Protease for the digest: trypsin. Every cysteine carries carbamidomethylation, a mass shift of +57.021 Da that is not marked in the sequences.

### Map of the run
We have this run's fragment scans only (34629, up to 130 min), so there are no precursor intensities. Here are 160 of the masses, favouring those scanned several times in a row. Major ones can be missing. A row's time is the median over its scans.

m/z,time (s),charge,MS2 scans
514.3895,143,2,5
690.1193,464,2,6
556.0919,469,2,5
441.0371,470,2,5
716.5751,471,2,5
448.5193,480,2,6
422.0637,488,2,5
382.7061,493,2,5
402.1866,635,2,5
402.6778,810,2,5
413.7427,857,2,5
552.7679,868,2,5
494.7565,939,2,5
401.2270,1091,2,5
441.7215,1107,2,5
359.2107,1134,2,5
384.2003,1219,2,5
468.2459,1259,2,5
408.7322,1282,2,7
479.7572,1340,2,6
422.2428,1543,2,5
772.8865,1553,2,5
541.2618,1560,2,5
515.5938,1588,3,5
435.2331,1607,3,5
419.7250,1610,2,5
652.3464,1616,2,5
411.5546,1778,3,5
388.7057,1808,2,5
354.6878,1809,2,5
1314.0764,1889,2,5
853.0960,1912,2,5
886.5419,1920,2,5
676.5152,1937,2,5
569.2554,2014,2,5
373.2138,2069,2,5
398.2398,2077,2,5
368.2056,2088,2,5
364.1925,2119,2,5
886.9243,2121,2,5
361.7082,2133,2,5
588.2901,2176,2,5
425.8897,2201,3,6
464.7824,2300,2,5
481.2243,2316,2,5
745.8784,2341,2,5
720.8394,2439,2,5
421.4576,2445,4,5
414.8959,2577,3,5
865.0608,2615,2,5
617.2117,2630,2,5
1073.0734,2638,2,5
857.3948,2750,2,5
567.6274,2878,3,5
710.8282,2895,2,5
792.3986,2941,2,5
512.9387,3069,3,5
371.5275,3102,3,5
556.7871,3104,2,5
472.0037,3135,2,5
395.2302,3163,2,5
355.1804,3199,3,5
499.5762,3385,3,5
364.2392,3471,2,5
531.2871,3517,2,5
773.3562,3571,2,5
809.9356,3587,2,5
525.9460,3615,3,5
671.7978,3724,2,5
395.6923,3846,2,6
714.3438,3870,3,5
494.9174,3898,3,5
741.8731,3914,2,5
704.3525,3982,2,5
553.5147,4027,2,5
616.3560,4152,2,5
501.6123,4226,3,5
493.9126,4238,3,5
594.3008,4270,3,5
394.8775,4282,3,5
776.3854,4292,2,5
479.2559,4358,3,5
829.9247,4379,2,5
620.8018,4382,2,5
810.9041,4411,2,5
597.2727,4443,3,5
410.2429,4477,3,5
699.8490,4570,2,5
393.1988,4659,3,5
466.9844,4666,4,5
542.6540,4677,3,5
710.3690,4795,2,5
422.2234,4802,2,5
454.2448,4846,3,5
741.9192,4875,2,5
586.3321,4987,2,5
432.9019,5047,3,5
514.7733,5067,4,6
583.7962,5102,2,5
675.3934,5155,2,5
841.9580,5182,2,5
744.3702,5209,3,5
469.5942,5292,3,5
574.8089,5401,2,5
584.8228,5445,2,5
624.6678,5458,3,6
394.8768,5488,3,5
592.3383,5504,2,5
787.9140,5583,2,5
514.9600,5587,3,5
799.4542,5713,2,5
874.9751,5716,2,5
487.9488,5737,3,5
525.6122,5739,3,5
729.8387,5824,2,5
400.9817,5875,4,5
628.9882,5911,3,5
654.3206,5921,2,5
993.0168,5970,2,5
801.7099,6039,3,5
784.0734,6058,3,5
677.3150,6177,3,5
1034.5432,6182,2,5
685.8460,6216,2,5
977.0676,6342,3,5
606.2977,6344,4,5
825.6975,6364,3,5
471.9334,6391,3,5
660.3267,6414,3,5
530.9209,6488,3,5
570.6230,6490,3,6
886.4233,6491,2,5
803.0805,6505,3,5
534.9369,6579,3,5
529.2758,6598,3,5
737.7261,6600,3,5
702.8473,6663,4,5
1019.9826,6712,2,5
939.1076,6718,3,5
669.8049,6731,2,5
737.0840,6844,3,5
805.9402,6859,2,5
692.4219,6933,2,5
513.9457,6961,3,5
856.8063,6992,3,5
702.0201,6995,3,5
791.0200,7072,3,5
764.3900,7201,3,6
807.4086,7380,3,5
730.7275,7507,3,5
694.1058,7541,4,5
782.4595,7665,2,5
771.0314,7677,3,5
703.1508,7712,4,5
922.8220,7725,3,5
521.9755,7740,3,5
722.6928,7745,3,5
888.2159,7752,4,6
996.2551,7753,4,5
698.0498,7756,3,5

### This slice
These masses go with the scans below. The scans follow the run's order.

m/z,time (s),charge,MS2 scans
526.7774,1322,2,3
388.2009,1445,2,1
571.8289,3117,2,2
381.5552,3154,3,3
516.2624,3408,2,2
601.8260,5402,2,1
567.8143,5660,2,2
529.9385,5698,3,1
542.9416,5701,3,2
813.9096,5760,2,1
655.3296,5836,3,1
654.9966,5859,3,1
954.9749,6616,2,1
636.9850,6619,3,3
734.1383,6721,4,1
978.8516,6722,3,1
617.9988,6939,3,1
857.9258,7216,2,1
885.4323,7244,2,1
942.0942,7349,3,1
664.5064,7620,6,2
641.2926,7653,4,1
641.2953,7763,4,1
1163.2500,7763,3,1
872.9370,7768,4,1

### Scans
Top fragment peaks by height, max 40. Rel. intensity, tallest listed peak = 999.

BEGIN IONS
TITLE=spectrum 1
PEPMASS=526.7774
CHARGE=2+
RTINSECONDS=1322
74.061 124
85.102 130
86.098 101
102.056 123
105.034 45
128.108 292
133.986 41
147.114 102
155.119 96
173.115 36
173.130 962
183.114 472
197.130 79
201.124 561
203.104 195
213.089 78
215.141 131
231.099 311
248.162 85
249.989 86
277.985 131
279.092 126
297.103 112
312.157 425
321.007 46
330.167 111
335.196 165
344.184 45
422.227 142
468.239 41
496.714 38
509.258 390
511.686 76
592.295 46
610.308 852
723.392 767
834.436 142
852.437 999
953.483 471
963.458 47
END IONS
Interpreted peaks:
74.061 Imm-T
86.098 Imm-L/I
102.056 Imm-E
147.114 y1
173.130 a2
183.114 b2-H2O
197.130 internal IT-H2O
201.124 b2
203.104 internal TE-CO
213.089 internal TE-H2O
215.141 internal IT
231.099 internal TE
248.162 y2
312.157 b3-H2O
330.167 b3
335.196 y3
344.184 internal TEI
422.227 y4
468.239 y9-H2O++
509.258 y5
592.295 y6-H2O
610.308 y6
723.392 y7
852.437 y8
953.483 y9
Plausible peptides:
1) VTEITSSSTK (confidence 0.99)

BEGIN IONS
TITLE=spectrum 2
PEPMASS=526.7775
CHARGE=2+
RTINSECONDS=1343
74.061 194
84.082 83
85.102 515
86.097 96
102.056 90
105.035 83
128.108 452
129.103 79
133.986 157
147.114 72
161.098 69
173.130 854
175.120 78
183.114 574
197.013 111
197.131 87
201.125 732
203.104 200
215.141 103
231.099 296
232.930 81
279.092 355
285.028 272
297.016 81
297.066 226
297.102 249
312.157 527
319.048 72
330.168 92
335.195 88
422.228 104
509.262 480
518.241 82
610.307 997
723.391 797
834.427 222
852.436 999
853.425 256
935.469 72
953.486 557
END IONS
The same precursor as scan 1 and at about the same time. Recurring here: scan 1's y1, y3, y4, y5, y6, y7, y8 and y9.
Interpreted peaks:
74.061 Imm-T
84.082 Imm-K-NH3
86.097 Imm-L/I
102.056 Imm-E
129.103 y1-H2O
147.114 y1
173.130 a2
183.114 b2-H2O
197.131 internal IT-H2O
201.125 b2
203.104 internal TE-CO
215.141 internal IT
231.099 internal TE
312.157 b3-H2O
330.168 b3
335.195 y3
422.228 y4
509.262 y5
610.307 y6
723.391 y7
834.427 y8-H2O
852.436 y8
935.469 y9-H2O
953.486 y9
Plausible peptides:
1) VTEITSSSTK (confidence 0.99)

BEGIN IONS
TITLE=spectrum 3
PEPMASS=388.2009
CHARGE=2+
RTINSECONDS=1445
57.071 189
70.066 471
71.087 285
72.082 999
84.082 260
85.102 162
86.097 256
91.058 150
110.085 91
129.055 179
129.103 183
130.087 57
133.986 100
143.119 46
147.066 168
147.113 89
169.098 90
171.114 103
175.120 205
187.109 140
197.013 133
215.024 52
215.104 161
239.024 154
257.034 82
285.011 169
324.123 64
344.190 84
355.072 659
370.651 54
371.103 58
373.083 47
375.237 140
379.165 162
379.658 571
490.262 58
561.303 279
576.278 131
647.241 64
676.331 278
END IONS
Interpreted peaks:
72.082 Imm-V
175.120 y1
187.109 a2
215.104 b2
375.237 y3
490.262 y4
561.303 y5
676.331 y6
Plausible peptides:
1) VDADTVR (confidence 0.85)

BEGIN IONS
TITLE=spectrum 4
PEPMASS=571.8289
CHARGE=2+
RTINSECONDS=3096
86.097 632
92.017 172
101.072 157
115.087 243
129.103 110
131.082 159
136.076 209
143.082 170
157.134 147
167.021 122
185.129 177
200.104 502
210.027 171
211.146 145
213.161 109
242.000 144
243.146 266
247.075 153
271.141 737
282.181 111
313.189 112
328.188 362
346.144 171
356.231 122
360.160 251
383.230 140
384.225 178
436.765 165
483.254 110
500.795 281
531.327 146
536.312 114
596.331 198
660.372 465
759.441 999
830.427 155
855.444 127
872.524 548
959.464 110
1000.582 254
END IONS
Interpreted peaks:
86.097 Imm-L/I
115.087 a2
129.103 y1-H2O
143.082 b2
157.134 internal AI-CO
185.129 internal AI
200.104 b3
213.161 internal IV
243.146 a4
271.141 b4
313.189 internal AGAI
356.231 a5
384.225 b5
436.765 y7++
500.795 y9++
531.327 y4
536.312 y10++
660.372 y5
759.441 y6
872.524 y7
1000.582 y9
Plausible peptides:
1) AAGAIVEEVRK (confidence 0.99)

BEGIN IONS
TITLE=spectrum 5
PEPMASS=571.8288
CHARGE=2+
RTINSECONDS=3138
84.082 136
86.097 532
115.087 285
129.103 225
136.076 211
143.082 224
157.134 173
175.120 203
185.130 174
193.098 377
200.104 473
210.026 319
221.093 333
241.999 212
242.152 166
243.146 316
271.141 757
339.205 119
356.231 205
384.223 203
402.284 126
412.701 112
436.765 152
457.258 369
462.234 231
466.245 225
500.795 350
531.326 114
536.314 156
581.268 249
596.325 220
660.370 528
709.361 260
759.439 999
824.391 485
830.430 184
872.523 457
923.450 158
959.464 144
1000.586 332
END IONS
Same precursor as scan 4. Shared peaks include that scan's y4, y5, y6, y7, y7++, y9, y9++ and y10++.
Interpreted peaks:
84.082 Imm-K-NH3
86.097 Imm-L/I
115.087 a2
129.103 y1-H2O
143.082 b2
157.134 internal AI-CO
185.130 internal AI
200.104 b3
242.152 internal GAI
243.146 a4
271.141 b4
356.231 a5
384.223 b5
402.284 y3
436.765 y7++
500.795 y9++
531.326 y4
536.314 y10++
660.370 y5
759.439 y6
872.523 y7
1000.586 y9
Plausible peptides:
1) AAGAIVEEVRK (confidence 0.99)

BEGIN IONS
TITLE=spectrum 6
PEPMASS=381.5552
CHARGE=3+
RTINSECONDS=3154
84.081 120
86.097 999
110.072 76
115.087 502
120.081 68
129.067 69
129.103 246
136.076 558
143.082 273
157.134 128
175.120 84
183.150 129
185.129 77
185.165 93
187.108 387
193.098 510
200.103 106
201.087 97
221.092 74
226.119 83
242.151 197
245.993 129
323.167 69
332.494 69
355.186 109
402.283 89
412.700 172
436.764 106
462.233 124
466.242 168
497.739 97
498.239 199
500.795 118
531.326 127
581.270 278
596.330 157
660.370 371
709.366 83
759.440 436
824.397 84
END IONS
The same neutral mass as scan 4, in a different charge state. The peaks in common include scan 4's b2, b3, y4, y5, y6, y7++ and y9++.
Interpreted peaks:
84.081 Imm-K-NH3
86.097 Imm-L/I
115.087 a2
129.103 y1-H2O
143.082 b2
200.103 b3
242.151 internal GAI
402.283 y3
436.764 y7++
500.795 y9++
531.326 y4
660.370 y5
759.440 y6
Plausible peptides:
1) AAGAIVEEVRK (confidence 0.99)
Further peaks fit a co-eluting peptide: GYVDKDFSGR, 3+, precursor 381.85. Ions: y1 175.120, b2 221.092, y4 466.242, y5 581.270, y6 709.366, y7 824.397

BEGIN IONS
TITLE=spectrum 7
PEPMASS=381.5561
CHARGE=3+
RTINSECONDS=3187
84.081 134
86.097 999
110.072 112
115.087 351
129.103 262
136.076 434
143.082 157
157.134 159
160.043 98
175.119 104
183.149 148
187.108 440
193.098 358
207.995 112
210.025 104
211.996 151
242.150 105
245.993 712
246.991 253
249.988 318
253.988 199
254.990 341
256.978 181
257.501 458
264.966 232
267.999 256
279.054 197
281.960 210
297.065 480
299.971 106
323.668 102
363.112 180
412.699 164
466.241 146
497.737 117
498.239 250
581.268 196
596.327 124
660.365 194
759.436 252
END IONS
Same precursor as scan 6. The peaks in common include scan 6's b2, y5 and y6.
Interpreted peaks:
84.081 Imm-K-NH3
86.097 Imm-L/I
115.087 a2
129.103 y1-H2O
143.082 b2
660.365 y5
759.436 y6
Plausible peptides:
1) AAGAIVEEVRK (confidence 0.90)

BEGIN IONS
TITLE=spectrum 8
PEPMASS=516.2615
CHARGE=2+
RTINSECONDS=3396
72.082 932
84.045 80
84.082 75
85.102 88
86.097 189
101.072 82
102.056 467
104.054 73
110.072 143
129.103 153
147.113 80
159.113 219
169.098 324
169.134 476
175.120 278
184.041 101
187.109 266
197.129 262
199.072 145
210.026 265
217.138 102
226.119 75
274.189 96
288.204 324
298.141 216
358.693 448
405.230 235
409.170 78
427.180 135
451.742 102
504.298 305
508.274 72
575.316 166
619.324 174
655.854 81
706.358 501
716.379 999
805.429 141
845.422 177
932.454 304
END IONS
Interpreted peaks:
72.082 Imm-V
84.045 Imm-E-H2O
102.056 Imm-E
104.054 Imm-M
159.113 a2
169.098 b2-H2O
175.120 y1
187.109 b2
274.189 y2
298.141 b3-H2O
358.693 y6++
405.230 y3
504.298 y4
619.324 y5
716.379 y6
845.422 y7
932.454 y8
Plausible peptides:
1) VSEPDVMVR (confidence 0.99)
Further peaks fit a co-eluting peptide: GAPVMATDLR, 2+, precursor 515.77. Ions: b3 226.119, y2 288.204, y5 575.316, y6 706.358, y7 805.429

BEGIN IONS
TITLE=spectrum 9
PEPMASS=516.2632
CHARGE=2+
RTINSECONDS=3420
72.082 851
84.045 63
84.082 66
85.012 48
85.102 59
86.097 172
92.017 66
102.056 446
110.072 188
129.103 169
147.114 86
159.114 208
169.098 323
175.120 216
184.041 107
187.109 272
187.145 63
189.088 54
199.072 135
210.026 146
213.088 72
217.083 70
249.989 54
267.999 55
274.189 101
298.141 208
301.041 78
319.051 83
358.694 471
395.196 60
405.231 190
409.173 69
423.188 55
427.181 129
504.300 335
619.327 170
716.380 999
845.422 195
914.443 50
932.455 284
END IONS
Same precursor as scan 8 and at about the same time. The peaks in common include scan 8's y2, y3, y4, y5, y6, y6++, y7 and y8.
Interpreted peaks:
72.082 Imm-V
84.045 Imm-E-H2O
102.056 Imm-E
159.114 a2
169.098 b2-H2O
175.120 y1
187.109 b2
189.088 internal SE-CO
199.072 internal SE-H2O
213.088 internal PD
217.083 internal SE
274.189 y2
298.141 b3-H2O
358.694 y6++
395.196 b4-H2O
405.231 y3
504.300 y4
619.327 y5
716.380 y6
845.422 y7
914.443 y8-H2O
932.455 y8
Plausible peptides:
1) VSEPDVMVR (confidence 0.99)

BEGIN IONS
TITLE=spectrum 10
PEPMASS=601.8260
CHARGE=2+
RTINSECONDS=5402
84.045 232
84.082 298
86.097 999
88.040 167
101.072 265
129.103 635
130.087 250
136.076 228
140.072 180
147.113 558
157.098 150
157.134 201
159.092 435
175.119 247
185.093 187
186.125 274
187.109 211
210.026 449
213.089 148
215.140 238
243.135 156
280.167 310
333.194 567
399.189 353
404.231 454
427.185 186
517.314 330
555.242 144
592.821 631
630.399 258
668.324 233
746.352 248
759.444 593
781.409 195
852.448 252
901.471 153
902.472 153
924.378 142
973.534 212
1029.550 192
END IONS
Interpreted peaks:
84.045 Imm-E-H2O
84.082 Imm-K-NH3
86.097 Imm-L/I
88.040 Imm-D
101.072 a1
129.103 y1-H2O
130.087 y1-NH3
147.113 y1
159.092 Imm-W
213.089 b2-NH3
215.140 internal EI-CO
243.135 internal EI
333.194 y2
404.231 y3
427.185 b4-NH3
517.314 y4
555.242 b5-H2O
592.821 precursor-H2O++
630.399 y5
668.324 b6-H2O
759.444 y6
781.409 b7-H2O
852.448 b8-H2O
973.534 y8
Plausible peptides:
1) QTDVEIIAWK (confidence 0.99)

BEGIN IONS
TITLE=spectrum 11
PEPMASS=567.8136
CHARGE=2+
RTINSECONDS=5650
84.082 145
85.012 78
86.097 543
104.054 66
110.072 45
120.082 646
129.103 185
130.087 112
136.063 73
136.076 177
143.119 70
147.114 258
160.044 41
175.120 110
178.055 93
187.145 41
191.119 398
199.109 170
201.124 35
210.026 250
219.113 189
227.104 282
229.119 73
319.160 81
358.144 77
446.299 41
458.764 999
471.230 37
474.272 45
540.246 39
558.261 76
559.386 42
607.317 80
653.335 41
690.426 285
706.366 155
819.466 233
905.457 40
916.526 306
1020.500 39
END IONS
Interpreted peaks:
84.082 Imm-K-NH3
86.097 Imm-L/I
104.054 Imm-M
120.082 Imm-F
129.103 y1-H2O
130.087 y1-NH3
147.114 y1
191.119 a2
199.109 internal PE-CO
201.124 internal IS
219.113 b2
227.104 internal PE
358.144 internal PEM
446.299 y4
458.764 y8++
471.230 internal PEMI
558.261 internal PEMIS
559.386 y5
690.426 y6
819.466 y7
916.526 y8
Plausible peptides:
1) FAPEMISLVK (confidence 0.50)
2) FAPEMISIVK (confidence 0.50)

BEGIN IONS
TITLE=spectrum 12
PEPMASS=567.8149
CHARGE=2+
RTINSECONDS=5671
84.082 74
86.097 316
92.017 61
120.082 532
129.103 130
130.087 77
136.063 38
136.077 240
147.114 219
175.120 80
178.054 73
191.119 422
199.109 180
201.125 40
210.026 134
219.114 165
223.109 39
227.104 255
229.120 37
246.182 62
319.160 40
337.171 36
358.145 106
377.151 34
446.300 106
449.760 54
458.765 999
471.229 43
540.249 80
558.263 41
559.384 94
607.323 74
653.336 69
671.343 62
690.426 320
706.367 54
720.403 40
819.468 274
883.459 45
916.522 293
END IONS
Interpreted peaks:
84.082 Imm-K-NH3
86.097 Imm-L/I
120.082 Imm-F
129.103 y1-H2O
130.087 y1-NH3
147.114 y1
191.119 a2
199.109 internal PE-CO
201.125 internal IS
219.114 b2
227.104 internal PE
246.182 y2
358.145 internal PEM
446.300 y4
449.760 y8-H2O++
458.765 y8++
471.229 internal PEMI
558.263 internal PEMIS
559.384 y5
671.343 internal PEMISL
690.426 y6
819.468 y7
916.522 y8
Plausible peptides:
1) FAPEMISLVK (confidence 0.50)
2) FAPEMISIVK (confidence 0.50)

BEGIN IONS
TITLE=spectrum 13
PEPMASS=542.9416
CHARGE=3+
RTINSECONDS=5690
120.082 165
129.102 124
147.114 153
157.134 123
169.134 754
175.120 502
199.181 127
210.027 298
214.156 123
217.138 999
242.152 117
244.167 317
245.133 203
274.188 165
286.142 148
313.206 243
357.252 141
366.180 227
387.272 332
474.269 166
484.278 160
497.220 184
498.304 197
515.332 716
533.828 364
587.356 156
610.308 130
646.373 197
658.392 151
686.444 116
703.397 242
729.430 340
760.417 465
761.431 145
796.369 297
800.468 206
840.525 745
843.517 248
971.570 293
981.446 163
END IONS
Interpreted peaks:
175.120 y1
274.188 y2
366.180 b3
387.272 y3
497.220 b4
498.304 y4-NH3
515.332 y4
610.308 b5
646.373 y5
703.397 y6
760.417 y7
796.369 b7
981.446 b10
Plausible peptides:
1) LDHMLADAGGMQLVR (confidence 0.99)

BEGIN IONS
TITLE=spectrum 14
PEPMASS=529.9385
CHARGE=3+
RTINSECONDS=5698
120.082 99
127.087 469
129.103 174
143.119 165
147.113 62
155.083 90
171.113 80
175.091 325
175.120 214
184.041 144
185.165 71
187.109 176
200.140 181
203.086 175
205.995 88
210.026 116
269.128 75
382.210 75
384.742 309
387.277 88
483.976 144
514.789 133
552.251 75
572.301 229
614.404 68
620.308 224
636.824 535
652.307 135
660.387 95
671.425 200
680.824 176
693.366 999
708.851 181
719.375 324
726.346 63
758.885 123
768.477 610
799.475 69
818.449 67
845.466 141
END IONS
Interpreted peaks:
175.091 a2
175.120 y1
203.086 b2
514.789 y8++
572.301 y9++
636.824 y10++
660.387 y5
693.366 y11++
758.885 y12++
Plausible peptides:
1) AMIEDRPDWVLSR (confidence 0.99)

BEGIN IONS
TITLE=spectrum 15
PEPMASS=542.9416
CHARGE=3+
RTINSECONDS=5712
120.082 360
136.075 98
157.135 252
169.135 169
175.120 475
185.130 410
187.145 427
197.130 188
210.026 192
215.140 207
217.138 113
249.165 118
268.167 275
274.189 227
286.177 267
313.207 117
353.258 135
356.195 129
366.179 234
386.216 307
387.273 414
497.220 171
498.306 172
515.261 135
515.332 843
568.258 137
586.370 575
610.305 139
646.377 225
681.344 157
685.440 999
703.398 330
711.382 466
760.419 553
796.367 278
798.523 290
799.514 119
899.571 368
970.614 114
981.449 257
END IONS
The same precursor as scan 13 and at about the same time. The peaks in common include scan 13's b10, y1, y2, y3, y4, y5, y6 and y7.
Interpreted peaks:
175.120 y1
274.189 y2
366.179 b3
387.273 y3
497.220 b4
498.306 y4-NH3
515.332 y4
610.305 b5
646.377 y5
681.344 b6
703.398 y6
760.419 y7
796.367 b7
981.449 b10
Plausible peptides:
1) LDHMLADAGGMQLVR (confidence 0.99)

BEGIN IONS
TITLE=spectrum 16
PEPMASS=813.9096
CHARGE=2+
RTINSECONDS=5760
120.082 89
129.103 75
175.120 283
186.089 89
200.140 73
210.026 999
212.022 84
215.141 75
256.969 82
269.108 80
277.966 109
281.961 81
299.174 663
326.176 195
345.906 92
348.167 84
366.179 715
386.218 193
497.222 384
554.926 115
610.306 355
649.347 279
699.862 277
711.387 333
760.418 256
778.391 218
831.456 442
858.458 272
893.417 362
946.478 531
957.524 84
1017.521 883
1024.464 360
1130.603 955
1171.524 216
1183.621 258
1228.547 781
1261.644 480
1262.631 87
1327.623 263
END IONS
Same neutral mass as scan 13, in a different charge state. Shared peaks include that scan's b3, b4, b5, y1 and y7.
Interpreted peaks:
175.120 y1
186.089 internal AGG
269.108 internal HM
348.167 b3-H2O
366.179 b3
497.222 b4
610.306 b5
699.862 y13++
760.418 y7
831.456 y8
946.478 y9
1017.521 y10
1130.603 y11
1261.644 y12
Plausible peptides:
1) LDHMLADAGGMQLVR (confidence 0.99)
Further peaks fit a co-eluting peptide: IGQVGFMDEGQAAFR, 2+, precursor 813.39. Ions: b3 299.174, y6 649.347, y7 778.391, y8 893.417, y9 1024.464, y10 1171.524, y11 1228.547, y12 1327.623

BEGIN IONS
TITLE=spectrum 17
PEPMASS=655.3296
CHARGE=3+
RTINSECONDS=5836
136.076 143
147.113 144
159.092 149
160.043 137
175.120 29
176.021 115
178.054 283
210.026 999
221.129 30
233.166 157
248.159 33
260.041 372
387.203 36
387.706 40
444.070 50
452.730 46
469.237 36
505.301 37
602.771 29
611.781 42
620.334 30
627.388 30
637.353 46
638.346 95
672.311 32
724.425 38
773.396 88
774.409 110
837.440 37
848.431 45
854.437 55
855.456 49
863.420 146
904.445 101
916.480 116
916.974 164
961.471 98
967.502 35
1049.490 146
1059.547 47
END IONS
Interpreted peaks:
147.113 y1
452.730 y8++
837.440 b8-H2O
855.456 b8
904.445 y8
916.480 y17++
916.974 y17++ isotope
961.471 y9
1059.547 b10
Plausible peptides:
1) MGAQRPLTFGPDEMTALK isolated at M+1 (confidence 0.90)

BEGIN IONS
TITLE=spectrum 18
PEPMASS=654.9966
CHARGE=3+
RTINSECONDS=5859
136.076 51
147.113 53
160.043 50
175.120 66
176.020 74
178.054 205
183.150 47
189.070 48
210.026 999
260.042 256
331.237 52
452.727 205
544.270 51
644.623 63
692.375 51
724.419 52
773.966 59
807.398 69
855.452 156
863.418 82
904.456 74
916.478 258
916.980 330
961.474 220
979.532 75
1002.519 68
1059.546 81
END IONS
Interpreted peaks:
147.113 y1
189.070 b2
331.237 y3
452.727 y8++
544.270 b5
692.375 y6
807.398 y7
855.452 b8
904.456 y8
916.478 y17++
916.980 y17++ isotope
961.474 y9
1002.519 b9
1059.546 b10
Plausible peptides:
1) MGAQRPLTFGPDEMTALK (confidence 0.99)

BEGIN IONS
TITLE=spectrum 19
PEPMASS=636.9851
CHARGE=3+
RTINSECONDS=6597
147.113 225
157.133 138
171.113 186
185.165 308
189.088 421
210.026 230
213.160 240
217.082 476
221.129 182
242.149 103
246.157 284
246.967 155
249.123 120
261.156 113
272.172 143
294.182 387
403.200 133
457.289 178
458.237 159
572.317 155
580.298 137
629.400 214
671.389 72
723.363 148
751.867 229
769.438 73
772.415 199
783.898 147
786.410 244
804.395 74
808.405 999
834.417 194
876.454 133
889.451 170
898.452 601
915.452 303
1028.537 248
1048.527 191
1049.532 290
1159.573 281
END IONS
Interpreted peaks:
189.088 a2
217.082 b2
272.172 y2
457.289 y4
458.237 y8++
572.317 y5
580.298 y10++
671.389 y6
786.410 y7
915.452 y8
1028.537 y9
1159.573 y10
Plausible peptides:
1) SETFTALMLEDVDGKPR (confidence 0.99)

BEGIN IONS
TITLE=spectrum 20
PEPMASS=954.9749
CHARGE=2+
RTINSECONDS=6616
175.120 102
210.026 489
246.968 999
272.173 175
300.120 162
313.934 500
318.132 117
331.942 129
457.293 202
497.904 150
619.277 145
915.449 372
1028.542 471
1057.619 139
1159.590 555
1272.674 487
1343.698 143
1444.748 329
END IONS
Same neutral mass as scan 19, at another charge and at about the same time. Recurring here: that scan's y2, y4, y8, y9 and y10.
Interpreted peaks:
175.120 y1
272.173 y2
300.120 b3-H2O
318.132 b3
457.293 y4
619.277 b6-H2O
915.449 y8
1028.542 y9
1159.590 y10
1272.674 y11
1343.698 y12
1444.748 y13
Plausible peptides:
1) SETFTALMLEDVDGKPR (confidence 0.99)

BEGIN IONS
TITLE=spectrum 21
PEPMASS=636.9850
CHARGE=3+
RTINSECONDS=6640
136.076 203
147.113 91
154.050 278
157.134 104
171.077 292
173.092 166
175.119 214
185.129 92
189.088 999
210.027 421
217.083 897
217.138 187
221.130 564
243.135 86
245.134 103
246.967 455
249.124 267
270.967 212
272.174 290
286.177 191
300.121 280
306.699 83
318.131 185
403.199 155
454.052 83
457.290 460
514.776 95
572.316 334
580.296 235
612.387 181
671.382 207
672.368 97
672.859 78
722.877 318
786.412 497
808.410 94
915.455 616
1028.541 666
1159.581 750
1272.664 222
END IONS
The same precursor as scan 19. The peaks in common include that scan's y4, y5, y6, y7, y8, y9, y10 and y10++.
Interpreted peaks:
157.134 internal AL-CO
173.092 internal TA
175.119 y1
185.129 internal AL
189.088 a2
217.083 b2
217.138 internal LM-CO
221.130 internal TF-CO
243.135 internal LE
245.134 internal LM
249.124 internal TF
272.174 y2
286.177 internal TAL
300.121 b3-H2O
318.131 b3
457.290 y4
514.776 y9++
572.316 y5
580.296 y10++
671.382 y6
722.877 y13++
786.412 y7
915.455 y8
1028.541 y9
1159.581 y10
1272.664 y11
Plausible peptides:
1) SETFTALMLEDVDGKPR (confidence 0.99)

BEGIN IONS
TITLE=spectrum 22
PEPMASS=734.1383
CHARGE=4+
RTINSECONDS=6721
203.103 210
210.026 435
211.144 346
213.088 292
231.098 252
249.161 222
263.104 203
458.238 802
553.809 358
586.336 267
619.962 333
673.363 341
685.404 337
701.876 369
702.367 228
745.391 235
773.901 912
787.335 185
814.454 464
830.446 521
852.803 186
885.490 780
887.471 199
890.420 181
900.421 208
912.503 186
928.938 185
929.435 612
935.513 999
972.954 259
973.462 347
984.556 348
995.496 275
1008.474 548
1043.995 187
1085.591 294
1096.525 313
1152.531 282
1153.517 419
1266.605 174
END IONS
Interpreted peaks:
203.103 a2
211.144 internal PI
213.088 b2-H2O
231.098 b2
263.104 internal FD
458.238 y4
586.336 y5
673.363 y12++
685.404 y6
701.876 y13++
745.391 y14++
773.901 y15++
814.454 y7
830.446 y16++
852.803 y24+++
885.490 y8
935.513 y18++
984.556 y9
1085.591 y10
Plausible peptides:
1) ETFDQTTLKPIIGSGPYTVAEVKPGER (confidence 0.99)

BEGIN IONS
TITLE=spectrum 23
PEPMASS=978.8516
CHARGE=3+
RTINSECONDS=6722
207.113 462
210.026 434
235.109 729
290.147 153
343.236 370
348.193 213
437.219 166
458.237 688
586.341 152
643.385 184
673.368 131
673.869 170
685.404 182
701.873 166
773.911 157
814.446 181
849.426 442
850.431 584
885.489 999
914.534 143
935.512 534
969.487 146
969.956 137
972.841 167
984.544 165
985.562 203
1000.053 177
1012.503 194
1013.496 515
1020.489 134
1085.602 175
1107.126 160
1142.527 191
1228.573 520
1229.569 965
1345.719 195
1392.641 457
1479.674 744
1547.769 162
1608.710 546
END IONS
Interpreted peaks:
343.236 internal TLK
458.237 y4
586.341 y5
673.368 y12++
673.869 y12++ isotope
685.404 y6
701.873 y13++
773.911 y15++
814.446 y7
885.489 y8
935.512 y18++
972.841 precursor-NH3+++
984.544 y9
1085.602 y10
1345.719 y12
Plausible peptides:
1) ETFDQTTLKPIIGSGPYTVAEVKPGER isolated at M+1 (confidence 0.90)

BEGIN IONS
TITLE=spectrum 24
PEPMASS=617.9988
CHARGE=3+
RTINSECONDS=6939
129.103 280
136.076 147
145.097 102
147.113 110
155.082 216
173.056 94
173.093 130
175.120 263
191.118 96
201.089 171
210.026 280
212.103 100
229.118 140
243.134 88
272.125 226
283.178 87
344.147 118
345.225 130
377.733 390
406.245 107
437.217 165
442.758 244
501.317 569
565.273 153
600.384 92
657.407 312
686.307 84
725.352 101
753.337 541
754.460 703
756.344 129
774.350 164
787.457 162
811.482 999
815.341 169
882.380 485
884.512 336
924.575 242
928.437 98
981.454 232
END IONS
Interpreted peaks:
155.082 internal GP
173.056 b2
175.120 y1
201.089 internal AE
212.103 internal GPG
229.118 internal VE
243.134 internal EI
272.125 b3
344.147 internal EDV
345.225 y3
377.733 y8++
406.245 y9++
501.317 y5
600.384 y6
657.407 y7
686.307 b7
754.460 y8
811.482 y9
815.341 b8
924.575 y10
928.437 b9
Plausible peptides:
1) GDVAEDVEILGPGVGVGLR (confidence 0.98)
Further peaks fit a co-eluting peptide: TAETELEVVEGMQFDR, 3+, precursor 618.62. Ions: b2 173.093, y3 437.217, y4 565.273, y6 753.337, b7 774.350, y7 882.380, y8 981.454

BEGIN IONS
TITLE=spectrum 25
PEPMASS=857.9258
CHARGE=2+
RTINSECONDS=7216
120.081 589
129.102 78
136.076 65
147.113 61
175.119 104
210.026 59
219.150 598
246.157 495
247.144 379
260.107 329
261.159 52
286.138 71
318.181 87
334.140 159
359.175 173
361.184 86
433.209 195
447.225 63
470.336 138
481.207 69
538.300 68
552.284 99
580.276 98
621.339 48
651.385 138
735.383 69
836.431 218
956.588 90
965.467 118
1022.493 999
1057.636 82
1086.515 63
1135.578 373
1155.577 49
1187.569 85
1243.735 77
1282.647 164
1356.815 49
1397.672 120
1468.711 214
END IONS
Interpreted peaks:
120.081 Imm-F
175.119 y1
219.150 a2
246.157 y2
247.144 b2
261.159 internal FI
286.138 internal VAD
318.181 b3
334.140 internal ADF
361.184 y3
433.209 b4
447.225 internal ADFI
552.284 a5
580.276 b5
621.339 y5
735.383 y6
836.431 y7
965.467 y8
1022.493 y9
1135.578 y10
1282.647 y11
1397.672 y12
1468.711 y13
Plausible peptides:
1) FVADFIGETNFLDAR (confidence 0.99)

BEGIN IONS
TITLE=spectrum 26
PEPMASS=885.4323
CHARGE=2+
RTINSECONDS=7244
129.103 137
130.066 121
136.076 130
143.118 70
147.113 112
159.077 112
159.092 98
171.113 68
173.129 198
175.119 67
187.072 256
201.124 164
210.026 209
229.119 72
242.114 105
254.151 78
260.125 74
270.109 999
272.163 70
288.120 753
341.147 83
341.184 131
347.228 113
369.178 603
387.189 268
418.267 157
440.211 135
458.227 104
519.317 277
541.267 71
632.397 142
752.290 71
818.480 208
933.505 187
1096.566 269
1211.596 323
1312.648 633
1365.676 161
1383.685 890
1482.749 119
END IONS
Interpreted peaks:
129.103 y1-H2O
136.076 Imm-Y
143.118 internal VA-CO
147.113 y1
159.077 a2
159.092 Imm-W
171.113 internal VA
173.129 internal TV-CO
187.072 b2
201.124 internal TV
254.151 internal ATV-H2O
260.125 a3
270.109 b3-H2O
272.163 internal ATV
288.120 b3
347.228 y3
369.178 b4-H2O
387.189 b4
418.267 y4
440.211 b5-H2O
458.227 b5
519.317 y5
541.267 b6-H2O
632.397 y6
818.480 y7
933.505 y8
1096.566 y9
1211.596 y10
1312.648 y11
1365.676 y12-H2O
1383.685 y12
1482.749 y13
Plausible peptides:
1) DATVATDYDWLTASIK (confidence 0.99)

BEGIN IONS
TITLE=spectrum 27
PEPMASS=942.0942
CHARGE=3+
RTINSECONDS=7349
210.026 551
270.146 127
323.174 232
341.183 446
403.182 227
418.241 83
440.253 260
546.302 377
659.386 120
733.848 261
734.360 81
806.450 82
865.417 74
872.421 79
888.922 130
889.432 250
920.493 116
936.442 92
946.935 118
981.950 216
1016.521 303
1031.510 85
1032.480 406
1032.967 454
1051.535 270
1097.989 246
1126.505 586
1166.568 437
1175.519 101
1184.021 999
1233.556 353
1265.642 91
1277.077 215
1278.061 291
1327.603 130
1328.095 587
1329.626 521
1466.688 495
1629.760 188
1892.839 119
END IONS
Interpreted peaks:
341.183 b4-H2O
403.182 internal TSVD
418.241 y4
440.253 b5-H2O
546.302 y6
659.386 y7
733.848 y13++
806.450 y8
888.922 y15++
920.493 y9
981.950 y17++
1032.480 y18++
1051.535 y10
1097.989 y19++
1126.505 y20++
1166.568 y11
1175.519 y21-NH3++
1184.021 y21++
1233.556 y22++
1277.077 y23++
1327.603 y24++
1329.626 y12
1466.688 y13
1629.760 y14
Plausible peptides:
1) AVTSVDGMTADFYHYDMNFLGAAATR (confidence 0.99)

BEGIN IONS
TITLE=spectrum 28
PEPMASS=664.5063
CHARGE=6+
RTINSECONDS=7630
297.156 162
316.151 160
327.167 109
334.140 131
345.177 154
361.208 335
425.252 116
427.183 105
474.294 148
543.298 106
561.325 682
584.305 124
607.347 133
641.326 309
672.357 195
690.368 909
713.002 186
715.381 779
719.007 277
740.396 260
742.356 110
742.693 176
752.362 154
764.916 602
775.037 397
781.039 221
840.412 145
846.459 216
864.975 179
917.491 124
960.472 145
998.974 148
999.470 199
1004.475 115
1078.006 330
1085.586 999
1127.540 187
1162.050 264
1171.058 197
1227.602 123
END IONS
Interpreted peaks: none
Plausible peptides: none found

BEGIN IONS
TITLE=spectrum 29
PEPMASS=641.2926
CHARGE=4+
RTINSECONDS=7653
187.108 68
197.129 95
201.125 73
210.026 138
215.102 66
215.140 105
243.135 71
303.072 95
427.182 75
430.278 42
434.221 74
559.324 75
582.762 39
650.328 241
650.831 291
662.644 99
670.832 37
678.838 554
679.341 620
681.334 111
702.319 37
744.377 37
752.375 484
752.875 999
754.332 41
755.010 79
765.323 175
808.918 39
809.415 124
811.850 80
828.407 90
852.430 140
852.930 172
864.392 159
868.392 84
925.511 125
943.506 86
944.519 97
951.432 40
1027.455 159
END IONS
Interpreted peaks:
582.762 y9++
662.644 y16+++
754.332 y12++
765.323 y6
811.850 y13++
864.392 y7
868.392 y14++
1027.455 y8
Plausible peptides:
1) NSVFEHLIDVDEHYVSEMQDR (confidence 0.90)

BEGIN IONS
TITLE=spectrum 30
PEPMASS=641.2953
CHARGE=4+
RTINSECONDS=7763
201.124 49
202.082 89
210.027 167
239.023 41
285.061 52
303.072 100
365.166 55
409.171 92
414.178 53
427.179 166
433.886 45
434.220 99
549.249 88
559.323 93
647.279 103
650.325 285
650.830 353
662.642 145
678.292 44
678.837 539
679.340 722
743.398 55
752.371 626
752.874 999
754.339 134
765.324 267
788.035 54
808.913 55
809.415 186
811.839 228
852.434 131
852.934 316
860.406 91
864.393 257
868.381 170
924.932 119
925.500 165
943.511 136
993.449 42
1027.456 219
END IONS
Same precursor as scan 29, but 2 min later. Recurring here: that scan's y6, y7, y8, y12++, y13++, y14++ and y16+++.
Interpreted peaks:
202.082 b2
414.178 internal FEH
549.249 y4
647.279 y10++
662.642 y16+++
678.292 y5
754.339 y12++
765.324 y6
811.839 y13++
864.393 y7
868.381 y14++
924.932 y15++
993.449 y16++
1027.456 y8
Plausible peptides:
1) NSVFEHLIDVDEHYVSEMQDR (confidence 0.99)

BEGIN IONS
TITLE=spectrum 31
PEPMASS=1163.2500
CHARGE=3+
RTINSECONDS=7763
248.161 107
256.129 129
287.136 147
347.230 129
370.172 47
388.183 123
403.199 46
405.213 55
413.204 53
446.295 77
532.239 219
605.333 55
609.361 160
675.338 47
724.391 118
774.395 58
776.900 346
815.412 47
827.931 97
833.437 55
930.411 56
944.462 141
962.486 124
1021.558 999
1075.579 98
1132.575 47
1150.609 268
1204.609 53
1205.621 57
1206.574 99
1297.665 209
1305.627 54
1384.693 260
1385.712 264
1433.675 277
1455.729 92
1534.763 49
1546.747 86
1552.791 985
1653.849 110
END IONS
Interpreted peaks:
248.161 y2
256.129 internal PAS
287.136 internal TGGA
347.230 y3
403.199 internal PASF
413.204 internal PSID
446.295 y4
532.239 internal PASFE
605.333 b6
609.361 y5
675.338 internal PSIDYV
724.391 y6
776.900 y14++
833.437 b8
944.462 b9-H2O
962.486 b9
1021.558 y9
1075.579 b10
1132.575 y10-H2O
1150.609 y10
1204.609 b11
1205.621 b11 isotope
1297.665 y11
1384.693 y12
1433.675 b13
1455.729 y13
1534.763 y14-H2O
1546.747 b14
1552.791 y14
1653.849 y15
Plausible peptides:
1) LAVGYTLDELENDITGGATPASFEPSIDYVVTK isolated at M+2 (confidence 0.99)

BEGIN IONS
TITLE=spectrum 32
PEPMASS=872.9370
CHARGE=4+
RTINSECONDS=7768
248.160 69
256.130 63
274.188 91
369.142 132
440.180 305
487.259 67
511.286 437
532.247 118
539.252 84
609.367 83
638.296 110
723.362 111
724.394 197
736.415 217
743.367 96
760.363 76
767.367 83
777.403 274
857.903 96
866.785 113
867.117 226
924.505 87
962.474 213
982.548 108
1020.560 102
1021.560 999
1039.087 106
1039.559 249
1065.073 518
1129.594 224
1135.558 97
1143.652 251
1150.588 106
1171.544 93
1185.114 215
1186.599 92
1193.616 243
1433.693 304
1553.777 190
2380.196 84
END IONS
Interpreted peaks:
248.160 y2
256.130 internal PAS
511.286 y9++
609.367 y5
724.394 y6
924.505 y8
962.474 b9
1021.560 y9
1150.588 y10
1186.599 b11-H2O
1433.693 b13
Plausible peptides:
1) LAVGYTLDELENDITGGATPASFEPSIDYVVTK isolated at M+3 (confidence 0.90)

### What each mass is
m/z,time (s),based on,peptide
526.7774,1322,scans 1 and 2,VTEITSSSTK
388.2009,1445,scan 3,VDADTVR
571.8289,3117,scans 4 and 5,AAGAIVEEVRK
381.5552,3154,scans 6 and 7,AAGAIVEEVRK
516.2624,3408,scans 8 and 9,VSEPDVMVR
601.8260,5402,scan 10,QTDVEIIAWK
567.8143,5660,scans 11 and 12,FAPEMISLVK (I or L uncertain)
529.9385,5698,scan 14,AMIEDRPDWVLSR
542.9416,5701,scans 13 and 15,LDHMLADAGGMQLVR
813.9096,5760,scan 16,LDHMLADAGGMQLVR
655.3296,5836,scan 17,MGAQRPLTFGPDEMTALK isolated at M+1
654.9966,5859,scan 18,MGAQRPLTFGPDEMTALK
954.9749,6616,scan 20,SETFTALMLEDVDGKPR
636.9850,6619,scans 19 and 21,SETFTALMLEDVDGKPR
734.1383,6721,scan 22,ETFDQTTLKPIIGSGPYTVAEVKPGER
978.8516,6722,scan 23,ETFDQTTLKPIIGSGPYTVAEVKPGER isolated at M+1
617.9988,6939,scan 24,GDVAEDVEILGPGVGVGLR
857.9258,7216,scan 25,FVADFIGETNFLDAR
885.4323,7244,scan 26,DATVATDYDWLTASIK
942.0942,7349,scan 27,AVTSVDGMTADFYHYDMNFLGAAATR
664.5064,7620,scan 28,no label
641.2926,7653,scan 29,NSVFEHLIDVDEHYVSEMQDR
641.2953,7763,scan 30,NSVFEHLIDVDEHYVSEMQDR
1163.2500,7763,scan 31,LAVGYTLDELENDITGGATPASFEPSIDYVVTK isolated at M+2
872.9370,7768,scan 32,LAVGYTLDELENDITGGATPASFEPSIDYVVTK isolated at M+3